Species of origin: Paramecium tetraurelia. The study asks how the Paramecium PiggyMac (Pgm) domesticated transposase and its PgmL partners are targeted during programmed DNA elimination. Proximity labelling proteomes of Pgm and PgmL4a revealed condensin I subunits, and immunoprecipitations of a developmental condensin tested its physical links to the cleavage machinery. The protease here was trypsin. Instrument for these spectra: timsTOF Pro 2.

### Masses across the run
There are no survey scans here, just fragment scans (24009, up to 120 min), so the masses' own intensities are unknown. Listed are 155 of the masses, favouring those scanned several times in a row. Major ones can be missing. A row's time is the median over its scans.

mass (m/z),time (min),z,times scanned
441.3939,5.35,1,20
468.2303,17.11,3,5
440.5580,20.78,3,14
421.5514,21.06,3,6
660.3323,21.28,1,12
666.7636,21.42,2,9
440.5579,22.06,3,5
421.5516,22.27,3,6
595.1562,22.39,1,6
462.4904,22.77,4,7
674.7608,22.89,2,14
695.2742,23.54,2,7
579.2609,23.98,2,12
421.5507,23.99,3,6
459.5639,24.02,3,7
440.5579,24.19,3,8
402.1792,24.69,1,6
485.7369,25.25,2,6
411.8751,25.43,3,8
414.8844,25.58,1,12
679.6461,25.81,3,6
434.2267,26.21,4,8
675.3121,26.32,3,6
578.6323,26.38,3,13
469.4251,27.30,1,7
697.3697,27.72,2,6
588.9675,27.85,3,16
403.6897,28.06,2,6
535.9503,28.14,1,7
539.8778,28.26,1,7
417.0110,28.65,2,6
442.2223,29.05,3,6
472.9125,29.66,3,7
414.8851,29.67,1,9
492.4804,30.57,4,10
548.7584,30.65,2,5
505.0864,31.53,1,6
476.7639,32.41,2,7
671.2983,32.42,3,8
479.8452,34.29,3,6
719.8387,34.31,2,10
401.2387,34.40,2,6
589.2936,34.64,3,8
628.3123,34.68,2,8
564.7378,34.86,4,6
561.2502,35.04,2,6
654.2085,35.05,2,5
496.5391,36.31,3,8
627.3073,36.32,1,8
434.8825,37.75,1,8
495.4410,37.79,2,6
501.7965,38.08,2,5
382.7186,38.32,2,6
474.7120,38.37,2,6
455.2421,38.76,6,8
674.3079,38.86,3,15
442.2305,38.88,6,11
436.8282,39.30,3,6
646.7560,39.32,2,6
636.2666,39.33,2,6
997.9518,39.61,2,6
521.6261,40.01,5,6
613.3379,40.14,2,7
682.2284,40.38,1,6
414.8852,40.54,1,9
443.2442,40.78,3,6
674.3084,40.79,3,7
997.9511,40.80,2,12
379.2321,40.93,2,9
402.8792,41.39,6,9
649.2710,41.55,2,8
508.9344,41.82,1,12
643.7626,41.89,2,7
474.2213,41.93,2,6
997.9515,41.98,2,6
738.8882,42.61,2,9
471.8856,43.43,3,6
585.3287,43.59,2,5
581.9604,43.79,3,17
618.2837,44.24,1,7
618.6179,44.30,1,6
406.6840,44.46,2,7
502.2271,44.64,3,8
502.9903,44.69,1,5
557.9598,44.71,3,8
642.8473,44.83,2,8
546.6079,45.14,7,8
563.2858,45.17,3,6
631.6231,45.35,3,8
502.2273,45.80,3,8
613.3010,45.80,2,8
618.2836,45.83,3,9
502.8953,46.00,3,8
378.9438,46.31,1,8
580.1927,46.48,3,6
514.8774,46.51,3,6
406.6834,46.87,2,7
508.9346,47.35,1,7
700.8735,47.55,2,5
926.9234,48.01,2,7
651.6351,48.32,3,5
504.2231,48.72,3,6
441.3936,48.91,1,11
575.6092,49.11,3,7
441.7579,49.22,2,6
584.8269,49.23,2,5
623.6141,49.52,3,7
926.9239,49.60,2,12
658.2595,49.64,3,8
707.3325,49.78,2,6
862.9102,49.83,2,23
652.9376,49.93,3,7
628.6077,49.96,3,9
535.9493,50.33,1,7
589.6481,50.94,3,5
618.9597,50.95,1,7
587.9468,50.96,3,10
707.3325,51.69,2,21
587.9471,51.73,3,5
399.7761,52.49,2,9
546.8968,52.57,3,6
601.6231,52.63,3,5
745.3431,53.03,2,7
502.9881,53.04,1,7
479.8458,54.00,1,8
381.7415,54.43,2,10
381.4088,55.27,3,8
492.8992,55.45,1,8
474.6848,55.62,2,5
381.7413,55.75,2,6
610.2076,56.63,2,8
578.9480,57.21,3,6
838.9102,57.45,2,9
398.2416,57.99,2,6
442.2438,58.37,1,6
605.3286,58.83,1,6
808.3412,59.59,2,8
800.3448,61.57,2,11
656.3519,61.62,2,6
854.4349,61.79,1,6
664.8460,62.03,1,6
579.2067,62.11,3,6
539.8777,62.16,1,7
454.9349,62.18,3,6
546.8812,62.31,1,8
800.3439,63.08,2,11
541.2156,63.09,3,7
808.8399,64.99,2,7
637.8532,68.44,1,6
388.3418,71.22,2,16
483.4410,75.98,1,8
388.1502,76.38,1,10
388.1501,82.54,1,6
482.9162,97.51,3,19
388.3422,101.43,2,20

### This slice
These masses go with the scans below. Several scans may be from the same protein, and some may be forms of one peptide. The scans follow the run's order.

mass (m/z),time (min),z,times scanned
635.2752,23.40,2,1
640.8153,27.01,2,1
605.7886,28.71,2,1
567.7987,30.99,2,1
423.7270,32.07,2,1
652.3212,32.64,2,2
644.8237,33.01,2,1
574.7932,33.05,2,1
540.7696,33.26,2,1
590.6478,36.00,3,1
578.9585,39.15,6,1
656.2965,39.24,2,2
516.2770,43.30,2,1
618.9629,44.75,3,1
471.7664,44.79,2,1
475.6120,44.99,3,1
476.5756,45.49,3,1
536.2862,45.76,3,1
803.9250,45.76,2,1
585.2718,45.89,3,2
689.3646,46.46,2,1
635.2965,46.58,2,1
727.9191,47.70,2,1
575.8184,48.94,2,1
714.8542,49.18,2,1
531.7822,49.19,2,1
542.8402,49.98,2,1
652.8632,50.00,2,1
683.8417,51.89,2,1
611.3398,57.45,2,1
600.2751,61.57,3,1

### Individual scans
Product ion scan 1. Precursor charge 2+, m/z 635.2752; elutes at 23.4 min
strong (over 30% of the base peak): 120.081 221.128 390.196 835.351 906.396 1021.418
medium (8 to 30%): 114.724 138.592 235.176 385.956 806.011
Peak labels: y3 390.196 | y7 835.351 | y8 906.396 | y9 1021.418 | a2 221.128 | immonium F 120.081
Candidate: FTDAGC(cam)DINEK, probability 90%

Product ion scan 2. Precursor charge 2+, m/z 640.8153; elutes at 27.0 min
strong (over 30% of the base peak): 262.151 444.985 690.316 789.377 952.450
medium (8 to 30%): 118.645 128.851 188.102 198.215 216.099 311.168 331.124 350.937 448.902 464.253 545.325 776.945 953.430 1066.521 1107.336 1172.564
Peak labels: y2 262.151 | y7 690.316 | y8 789.377 | y9 952.450 | b2 216.099 | b3-H2O 311.168 | a2 188.102 | internal-AGDS 331.124
Candidate: NTLYVANAGDSR, probability 90%

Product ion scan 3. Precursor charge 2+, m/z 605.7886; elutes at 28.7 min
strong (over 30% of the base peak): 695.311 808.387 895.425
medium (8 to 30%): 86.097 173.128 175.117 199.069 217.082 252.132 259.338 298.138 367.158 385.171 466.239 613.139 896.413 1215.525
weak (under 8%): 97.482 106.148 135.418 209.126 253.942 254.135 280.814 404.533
Peak labels: y1 175.117 | y3 466.239 | y5 695.311 | y6 808.387 | y7 895.425 | b2 217.082 | b2-H2O 199.069 | b3-H2O 298.138 | b4-H2O 385.171 | immonium L/I 86.097
Candidate: ESVSINDQYR, probability 99%

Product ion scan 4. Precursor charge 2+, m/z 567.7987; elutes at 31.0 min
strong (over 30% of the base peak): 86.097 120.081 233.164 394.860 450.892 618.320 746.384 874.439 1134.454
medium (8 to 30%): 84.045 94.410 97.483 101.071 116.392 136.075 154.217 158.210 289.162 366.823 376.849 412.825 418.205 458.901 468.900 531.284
Peak labels: y2 289.162 | y3 418.205 | y4 531.284 | y5 618.320 | y6 746.384 | y7 874.439 | a2 233.164 | immonium E-H2O 84.045 | immonium L/I 86.097 | immonium Q 101.071 | immonium F 120.081
Candidate: LFQQSIENR, probability 99%

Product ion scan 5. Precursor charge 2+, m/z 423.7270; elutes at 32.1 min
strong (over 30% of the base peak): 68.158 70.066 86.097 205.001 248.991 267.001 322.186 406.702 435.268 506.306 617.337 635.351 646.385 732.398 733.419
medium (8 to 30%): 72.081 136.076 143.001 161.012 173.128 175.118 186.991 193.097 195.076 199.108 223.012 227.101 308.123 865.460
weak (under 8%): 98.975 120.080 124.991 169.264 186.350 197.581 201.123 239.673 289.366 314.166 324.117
Peak labels: y1 175.118 | y2 322.186 | y3 435.268 | y4 506.306 | y5 635.351 | y6 732.398 | y5-H2O 617.337 | b2-NH3 195.076 | b3-NH3 324.117 | internal-PE-CO 199.108 | internal-PE 227.101 | immonium P 70.066 | immonium L/I 86.097 | immonium F 120.080
Candidate: NPEAIFR, probability 98%

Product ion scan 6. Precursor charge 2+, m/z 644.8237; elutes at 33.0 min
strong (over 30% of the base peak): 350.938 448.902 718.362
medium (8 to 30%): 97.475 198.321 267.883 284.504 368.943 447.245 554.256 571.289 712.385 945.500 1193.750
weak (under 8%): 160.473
Peak labels: y9 945.500 | b5 571.289 | b6 718.362 | b5-NH3 554.256
Candidate: QSQNIFANPGGR, probability 90%

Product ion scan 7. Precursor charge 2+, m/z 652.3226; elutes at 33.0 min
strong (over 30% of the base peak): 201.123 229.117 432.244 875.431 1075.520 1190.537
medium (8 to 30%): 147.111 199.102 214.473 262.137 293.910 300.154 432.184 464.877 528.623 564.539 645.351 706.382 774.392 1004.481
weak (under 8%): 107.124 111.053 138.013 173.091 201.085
Peak labels: y1 147.111 | y2 262.137 | y4 432.244 | y6 645.351 | y7 774.392 | y8 875.431 | y9 1004.481 | y10 1075.520 | y11 1190.537 | b2 229.117 | b3 300.154 | a2 201.123 | internal-AE-CO 173.091 | internal-AE 201.085
Candidate: IDAETENVGIDK, probability 99%

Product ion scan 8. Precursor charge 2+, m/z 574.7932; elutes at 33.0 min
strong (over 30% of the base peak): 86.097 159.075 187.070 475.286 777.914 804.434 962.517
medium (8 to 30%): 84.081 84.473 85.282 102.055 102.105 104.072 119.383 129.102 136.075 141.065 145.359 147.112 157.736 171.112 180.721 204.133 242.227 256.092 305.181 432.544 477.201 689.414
Peak labels: y1 147.112 | y2 204.133 | y3 305.181 | y5 475.286 | y7 689.414 | y8 804.434 | y10 962.517 | b2 187.070 | y1-H2O 129.102 | b3-H2O 256.092 | a2 159.075 | internal-LG 171.112 | immonium K-NH3 84.081 | immonium L/I 86.097 | immonium E 102.055
Candidate: GESADTLGLTGK, probability 99%

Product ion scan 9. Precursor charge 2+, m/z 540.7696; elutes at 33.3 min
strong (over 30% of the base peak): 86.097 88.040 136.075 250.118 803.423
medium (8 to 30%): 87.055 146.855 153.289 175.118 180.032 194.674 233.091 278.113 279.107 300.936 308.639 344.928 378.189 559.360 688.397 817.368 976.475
Peak labels: y1 175.118 | y5 559.360 | y6 688.397 | y7 803.423 | b2 278.113 | a1 87.055 | a2 250.118 | immonium L/I 86.097 | immonium D 88.040 | immonium Y 136.075
Candidate: NYDEAVLTR, probability 98%

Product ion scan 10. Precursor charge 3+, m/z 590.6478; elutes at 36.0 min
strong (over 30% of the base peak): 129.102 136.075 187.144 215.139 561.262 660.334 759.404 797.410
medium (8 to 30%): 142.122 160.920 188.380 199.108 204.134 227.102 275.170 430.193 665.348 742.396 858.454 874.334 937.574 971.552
Peak labels: y2 204.134 | y5 561.262 | y6 660.334 | y7 759.404 | y8 858.454 | y9 971.552 | y12++ 665.348 | b2 215.139 | y1-H2O 129.102 | y4-NH3 430.193 | a2 187.144 | internal-TP 199.108 | internal-PE 227.102
Candidate: ITPEKDDLVVVNQN(deam)GK, probability 95%

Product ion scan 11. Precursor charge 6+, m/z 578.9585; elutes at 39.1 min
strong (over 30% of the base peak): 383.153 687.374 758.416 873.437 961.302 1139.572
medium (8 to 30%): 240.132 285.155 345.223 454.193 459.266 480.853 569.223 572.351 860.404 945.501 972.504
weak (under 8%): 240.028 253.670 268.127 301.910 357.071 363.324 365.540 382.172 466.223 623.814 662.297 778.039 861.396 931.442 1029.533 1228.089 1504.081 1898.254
Peak labels: nothing assigned
Candidate: not identified

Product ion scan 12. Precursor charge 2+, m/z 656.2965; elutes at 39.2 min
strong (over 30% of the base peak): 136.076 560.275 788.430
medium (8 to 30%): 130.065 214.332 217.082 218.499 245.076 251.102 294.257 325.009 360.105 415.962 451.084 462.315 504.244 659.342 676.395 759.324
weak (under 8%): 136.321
Peak labels: y7 788.430 | b2 245.076 | b3 360.105 | a2 217.082 | immonium Y 136.076
Candidate: DEDYGDQVTIR via the M+1 peak, probability 55%

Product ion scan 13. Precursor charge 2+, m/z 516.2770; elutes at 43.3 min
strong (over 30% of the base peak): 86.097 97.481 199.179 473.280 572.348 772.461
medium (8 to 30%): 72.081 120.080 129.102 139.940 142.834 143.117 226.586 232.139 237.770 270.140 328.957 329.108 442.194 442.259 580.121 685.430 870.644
Peak labels: y2 232.139 | y4 473.280 | y5 572.348 | y6 685.430 | y7 772.461 | b4-H2O 329.108 | b5-H2O 442.194 | immonium V 72.081 | immonium L/I 86.097
Candidate: DGSSLVQLGR, probability 95%

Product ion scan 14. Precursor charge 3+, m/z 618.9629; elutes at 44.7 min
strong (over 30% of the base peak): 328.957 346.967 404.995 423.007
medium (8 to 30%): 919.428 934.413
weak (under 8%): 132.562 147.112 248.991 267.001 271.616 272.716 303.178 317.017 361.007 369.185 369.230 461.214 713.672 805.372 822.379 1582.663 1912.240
Peak labels: nothing assigned
Candidate: unidentified

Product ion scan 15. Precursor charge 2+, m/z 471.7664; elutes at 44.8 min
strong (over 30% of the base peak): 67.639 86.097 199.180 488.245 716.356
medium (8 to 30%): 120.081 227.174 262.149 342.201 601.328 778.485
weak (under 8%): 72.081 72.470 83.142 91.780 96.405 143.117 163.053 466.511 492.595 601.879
Peak labels: y2 262.149 | y4 488.245 | y5 601.328 | y6 716.356 | b2 227.174 | b3 342.201 | a2 199.180 | immonium L/I 86.097
Candidate: LLDLPESR, probability 98%

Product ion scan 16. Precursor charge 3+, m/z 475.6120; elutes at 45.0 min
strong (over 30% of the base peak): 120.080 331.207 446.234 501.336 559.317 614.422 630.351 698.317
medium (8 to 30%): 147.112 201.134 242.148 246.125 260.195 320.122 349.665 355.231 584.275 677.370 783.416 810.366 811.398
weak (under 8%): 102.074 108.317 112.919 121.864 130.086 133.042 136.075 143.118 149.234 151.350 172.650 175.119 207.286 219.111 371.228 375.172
Peak labels: y1 147.112 | y2 260.195 | y4 501.336 | y5 614.422 | b5 584.275 | b6 698.317 | b6++ 349.665 | b7 811.398 | y1-NH3 130.086 | y3-NH3 371.228 | internal-ILQ 355.231
Candidate: SDRPQNLILQIK, probability 99%

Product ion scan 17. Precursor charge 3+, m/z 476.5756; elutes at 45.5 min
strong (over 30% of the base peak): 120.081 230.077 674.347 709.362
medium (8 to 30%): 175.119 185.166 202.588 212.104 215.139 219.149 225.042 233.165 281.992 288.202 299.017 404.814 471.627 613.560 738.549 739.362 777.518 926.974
Peak labels: y1 175.119 | y2 288.202 | y5 674.347 | b2 230.077
Candidate: DNIPNVTEEQIR, probability 90%

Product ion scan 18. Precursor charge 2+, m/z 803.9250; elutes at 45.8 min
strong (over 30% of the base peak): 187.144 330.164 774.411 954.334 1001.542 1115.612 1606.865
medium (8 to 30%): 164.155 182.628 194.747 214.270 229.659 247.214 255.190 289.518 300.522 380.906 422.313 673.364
Peak labels: y6 673.364 | y7 774.411 | y9 1001.542 | b3 330.164 | a2 187.144
Candidate: TIDYLNLTGRPESK, probability 90%

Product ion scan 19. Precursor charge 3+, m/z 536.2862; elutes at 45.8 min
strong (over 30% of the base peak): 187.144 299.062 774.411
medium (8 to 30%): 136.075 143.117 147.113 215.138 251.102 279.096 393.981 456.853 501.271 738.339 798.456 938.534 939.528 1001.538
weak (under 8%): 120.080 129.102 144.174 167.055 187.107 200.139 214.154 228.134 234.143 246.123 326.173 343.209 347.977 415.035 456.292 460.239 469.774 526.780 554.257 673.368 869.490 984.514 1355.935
Same neutral mass as scan 18, at another charge and at about the same time. Shared peaks include scan 18's y6, y7 and y9.
Peak labels: y1 147.113 | y2 234.143 | y4 460.239 | y6 673.368 | y7 774.411 | y9 1001.538 | y9++ 501.271 | b2 215.138 | y1-H2O 129.102 | y8-H2O 869.490 | y9-NH3 984.514 | a2 187.144 | internal-LN-CO 200.139 | internal-LN 228.134 | internal-DY-CO 251.102 | internal-DY 279.096 | immonium Y 136.075
Candidate: TIDYLNLTGRPESK, probability 99%

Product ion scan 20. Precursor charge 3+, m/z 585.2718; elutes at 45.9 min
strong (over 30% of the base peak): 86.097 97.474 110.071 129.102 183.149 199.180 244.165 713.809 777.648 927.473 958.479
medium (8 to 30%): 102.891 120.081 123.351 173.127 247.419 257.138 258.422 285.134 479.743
Peak labels: nothing assigned
Candidate: unidentified

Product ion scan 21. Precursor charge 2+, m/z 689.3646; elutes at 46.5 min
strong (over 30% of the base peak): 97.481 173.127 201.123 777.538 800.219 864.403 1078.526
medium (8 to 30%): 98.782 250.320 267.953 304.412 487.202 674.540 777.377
Peak labels: y7 777.377 | b2 201.123 | a2 173.127
Candidate: TVKEAALVDMGSR via the M+1 peak, probability 40%

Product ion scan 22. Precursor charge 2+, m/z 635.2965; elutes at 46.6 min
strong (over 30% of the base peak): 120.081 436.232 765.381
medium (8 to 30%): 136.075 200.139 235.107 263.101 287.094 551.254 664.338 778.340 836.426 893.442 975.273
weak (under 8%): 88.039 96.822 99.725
Peak labels: y3 436.232 | y4 551.254 | y5 664.338 | y6 765.381 | y7 836.426 | y8 893.442 | b2 263.101 | a2 235.107 | immonium D 88.039 | immonium F 120.081
Candidate: FDNGATLDFNR, probability 99%

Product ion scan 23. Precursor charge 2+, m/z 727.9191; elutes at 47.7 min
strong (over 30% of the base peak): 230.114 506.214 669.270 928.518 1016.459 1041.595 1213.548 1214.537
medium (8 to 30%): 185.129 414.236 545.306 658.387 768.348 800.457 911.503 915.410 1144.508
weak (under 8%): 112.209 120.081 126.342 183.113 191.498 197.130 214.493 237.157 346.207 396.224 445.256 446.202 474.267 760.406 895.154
Peak labels: y3 346.207 | y4 474.267 | y5 545.306 | y6 658.387 | y8 800.457 | y9 928.518 | y10 1041.595 | b2 185.129 | b4 414.236 | y9-NH3 911.503 | b4-H2O 396.224
Candidate: LATQIQAALAQQAK, probability 99%

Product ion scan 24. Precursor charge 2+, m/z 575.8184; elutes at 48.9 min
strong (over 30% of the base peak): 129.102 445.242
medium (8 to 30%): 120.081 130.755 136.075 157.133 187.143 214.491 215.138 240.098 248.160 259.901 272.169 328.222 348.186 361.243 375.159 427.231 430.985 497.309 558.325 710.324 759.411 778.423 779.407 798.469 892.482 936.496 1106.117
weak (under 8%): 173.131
Peak labels: y2 272.169 | y5 710.324 | y7 936.496 | b2 215.138 | b3 328.222 | y6-CH4SO 759.411 | a2 187.143 | immonium Y 136.075
Candidate: TLLIM(ox)YQPR, probability 70%

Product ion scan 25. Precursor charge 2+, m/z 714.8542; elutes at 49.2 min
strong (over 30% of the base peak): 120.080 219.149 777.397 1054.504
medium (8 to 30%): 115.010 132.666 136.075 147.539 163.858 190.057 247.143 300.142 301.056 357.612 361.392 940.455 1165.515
Peak labels: y7 777.397 | y8 940.455 | b2 247.143 | b9 1054.504 | y10-NH3 1165.515 | a2 219.149 | immonium F 120.080 | immonium Y 136.075
Candidate: FVQNYSIDSIDK, probability 90%

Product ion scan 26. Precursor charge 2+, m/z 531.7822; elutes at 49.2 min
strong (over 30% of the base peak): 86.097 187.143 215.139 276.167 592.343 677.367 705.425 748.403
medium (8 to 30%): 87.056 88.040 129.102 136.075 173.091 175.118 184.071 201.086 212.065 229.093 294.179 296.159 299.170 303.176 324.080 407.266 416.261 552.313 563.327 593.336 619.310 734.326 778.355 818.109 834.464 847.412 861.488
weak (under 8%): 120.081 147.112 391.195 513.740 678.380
Peak labels: y1 147.112 | y2 294.179 | y3 407.266 | y5 592.343 | y6 705.425 | y7 834.464 | b2 229.093 | y1-H2O 129.102 | y2-H2O 276.167 | b2-NH3 212.065 | a1 87.056 | internal-INA 299.170 | immonium L/I 86.097 | immonium F 120.081
Candidate: NNEINALFK, probability 99%

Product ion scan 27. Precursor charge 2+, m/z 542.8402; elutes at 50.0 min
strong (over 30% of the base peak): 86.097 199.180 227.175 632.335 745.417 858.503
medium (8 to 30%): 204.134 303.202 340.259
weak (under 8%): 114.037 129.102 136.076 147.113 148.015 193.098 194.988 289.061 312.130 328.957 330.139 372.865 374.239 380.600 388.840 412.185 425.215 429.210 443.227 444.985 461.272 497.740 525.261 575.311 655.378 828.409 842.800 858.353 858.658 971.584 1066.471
Peak labels: y1 147.113 | y2 204.134 | y3 303.202 | y4 374.239 | y5 461.272 | y6 575.311 | y7 632.335 | y8 745.417 | y9 858.503 | y10 971.584 | b2 227.175 | b3 340.259 | y1-H2O 129.102 | a2 199.180 | internal-GNSA 330.139 | immonium L/I 86.097
Candidate: ILLIGNSAVGK, probability 99%

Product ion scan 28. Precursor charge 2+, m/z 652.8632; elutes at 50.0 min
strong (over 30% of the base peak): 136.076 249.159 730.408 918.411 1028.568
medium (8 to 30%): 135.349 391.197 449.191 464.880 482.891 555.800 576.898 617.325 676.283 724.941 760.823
Peak labels: y5 617.325 | y6 730.408 | y9 1028.568 | b3 391.197 | a2 249.159 | immonium Y 136.076
Candidate: LYNAILEVQNK, probability 90%

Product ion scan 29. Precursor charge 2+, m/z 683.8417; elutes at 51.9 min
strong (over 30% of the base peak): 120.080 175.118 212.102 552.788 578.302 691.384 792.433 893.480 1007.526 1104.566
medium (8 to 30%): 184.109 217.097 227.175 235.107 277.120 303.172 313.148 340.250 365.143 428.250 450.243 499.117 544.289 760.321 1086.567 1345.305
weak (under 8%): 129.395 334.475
Peak labels: y1 175.118 | y3 450.243 | y4 578.302 | y5 691.384 | y6 792.433 | y7 893.480 | y8 1007.526 | y9 1104.566 | y9++ 552.788 | y9-H2O 1086.567 | a2 235.107 | internal-PN-CO 184.109 | internal-PN 212.102 | internal-PNT 313.148 | immonium F 120.080
Candidate: FDPNTTLQFQR, probability 99%

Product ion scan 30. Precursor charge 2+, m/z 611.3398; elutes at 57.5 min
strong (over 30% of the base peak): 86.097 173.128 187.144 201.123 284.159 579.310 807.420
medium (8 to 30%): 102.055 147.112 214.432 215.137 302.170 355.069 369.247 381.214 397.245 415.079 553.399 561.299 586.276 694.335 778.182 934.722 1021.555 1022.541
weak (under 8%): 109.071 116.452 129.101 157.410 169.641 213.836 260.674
Peak labels: y1 147.112 | y3 381.214 | y5 579.310 | y6 694.335 | y7 807.420 | y9 1021.555 | b2 201.123 | b3 302.170 | y1-H2O 129.101 | y5-H2O 561.299 | b3-H2O 284.159 | b4-H2O 397.245 | a2 173.128 | internal-LT-CO 187.144 | internal-LT 215.137 | immonium L/I 86.097
Candidate: SLTLLDPTYAK, probability 99%

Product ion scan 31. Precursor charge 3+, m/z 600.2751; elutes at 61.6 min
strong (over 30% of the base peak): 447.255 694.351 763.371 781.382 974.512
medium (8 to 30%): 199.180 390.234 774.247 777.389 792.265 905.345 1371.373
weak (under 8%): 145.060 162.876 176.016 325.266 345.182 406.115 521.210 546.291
Peak labels: nothing assigned
Candidate: unknown

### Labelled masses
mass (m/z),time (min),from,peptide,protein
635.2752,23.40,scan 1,FTDAGC(cam)DINEK,Poly [ADP-ribose] polymerase (A0BYL4)
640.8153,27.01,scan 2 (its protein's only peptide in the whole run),NTLYVANAGDSR,GSPATT00029903001 (or a close relative) (rests on one peptide)
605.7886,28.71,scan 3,ESVSINDQYR,Uncharacterized protein (A0D6N7)
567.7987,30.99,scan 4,LFQQSIENR,a variant or close relative of Uncharacterized protein (A0DRI6)
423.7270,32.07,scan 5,NPEAIFR,MmgE/PrpD N-terminal domain-containing protein (A0E2W9)
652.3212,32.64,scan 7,IDAETENVGIDK,Ammonium transporter AmtB-like domain-containing protein (A0BNP4)
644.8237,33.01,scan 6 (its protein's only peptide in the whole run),QSQNIFANPGGR,Polyadenylate-binding protein (A0EDH3) (rests on one peptide)
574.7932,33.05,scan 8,GESADTLGLTGK,Aconitate hydratase (A0DN34)
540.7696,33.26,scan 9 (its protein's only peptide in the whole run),NYDEAVLTR,Trichocyst matrix protein (A0CDR3) (rests on one peptide)
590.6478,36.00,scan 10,ITPEKDDLVVVNQN(deam)GK,Single-stranded DNA binding protein Ssb-like OB fold domain-containing protein (A0C0Q3)
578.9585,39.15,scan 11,unlabelled,-
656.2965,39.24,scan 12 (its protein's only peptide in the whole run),DEDYGDQVTIR via the M+1 peak (uncertain),"Chromosome undetermined scaffold_30, whole genome shotgun sequence (A0CXT2), if the peptide is right (rests on one peptide)"
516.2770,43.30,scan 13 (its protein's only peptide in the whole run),DGSSLVQLGR,PMCA20 (rests on one peptide)
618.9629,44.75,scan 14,unlabelled,-
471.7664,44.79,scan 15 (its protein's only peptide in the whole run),LLDLPESR,Tr-type G domain-containing protein (A0E926) (rests on one peptide)
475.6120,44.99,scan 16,SDRPQNLILQIK,FACT complex subunit (A0BFZ6)
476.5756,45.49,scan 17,DNIPNVTEEQIR,Uncharacterized protein (A0D6N7)
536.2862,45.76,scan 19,TIDYLNLTGRPESK,Aconitate hydratase (A0DN34)
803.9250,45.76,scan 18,TIDYLNLTGRPESK,Aconitate hydratase (A0DN34)
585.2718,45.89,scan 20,unlabelled,-
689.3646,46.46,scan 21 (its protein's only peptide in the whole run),TVKEAALVDMGSR via the M+1 peak (only a guess),"Aminotransferase class V domain-containing protein (A0C1N3), if the peptide is right (rests on one peptide)"
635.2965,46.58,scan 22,FDNGATLDFNR,Ammonium transporter AmtB-like domain-containing protein (A0BNP4)
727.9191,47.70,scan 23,LATQIQAALAQQAK,Uncharacterized protein (A0DRI6)
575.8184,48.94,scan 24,TLLIM(ox)YQPR (uncertain),"Uncharacterized protein (A0C9Y3), if the peptide is right"
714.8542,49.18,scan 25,FVQNYSIDSIDK,a variant or close relative of MmgE/PrpD N-terminal domain-containing protein (A0E2W9)
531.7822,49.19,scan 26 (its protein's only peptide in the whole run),NNEINALFK,Transmembrane protein (A0DHT6) (rests on one peptide)
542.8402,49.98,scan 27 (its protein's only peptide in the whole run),ILLIGNSAVGK,"Chromosome undetermined scaffold_62, whole genome shotgun sequence (Q3SDL5) (rests on one peptide)"
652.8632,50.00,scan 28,LYNAILEVQNK,FACT complex subunit (A0BFZ6)
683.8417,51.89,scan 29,FDPNTTLQFQR,Ammonium transporter AmtB-like domain-containing protein (A0BIN7)
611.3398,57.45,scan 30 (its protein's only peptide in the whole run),SLTLLDPTYAK,dolichyl-diphosphooligosaccharide--protein glycotransferase (A0CMR3) (rests on one peptide)
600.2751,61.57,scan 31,unlabelled,-

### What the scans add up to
- Scans 3 and 17: 2 peptides of Uncharacterized protein (GSPATT00001745001, A0D6N7). These scans cover residues 194-203 and 228-239 of its 516 residues.
- Scans 4 and 23: 2 peptides of Uncharacterized protein (GSPATT00019370001, A0DRI6) or of its close relatives.
- Scans 5 and 25: 2 peptides of MmgE/PrpD N-terminal domain-containing protein (GSPATT00022808001, A0E2W9) or of its close relatives.
- Scans 7 and 22: 2 peptides of Ammonium transporter AmtB-like domain-containing protein (GSPATT00030800001, A0BNP4). These scans cover residues 204-214 and 401-412 of its 454 residues.
- Scans 8, 18 and 19: 2 peptides of Aconitate hydratase (GSPATT00018656001, A0DN34). These scans cover residues 328-341 and 826-837 of its 896 residues.
- Scans 16 and 28: 2 peptides of FACT complex subunit (GSPATT00028498001, A0BFZ6). These scans cover residues 283-293 and 573-584 of its 1014 residues.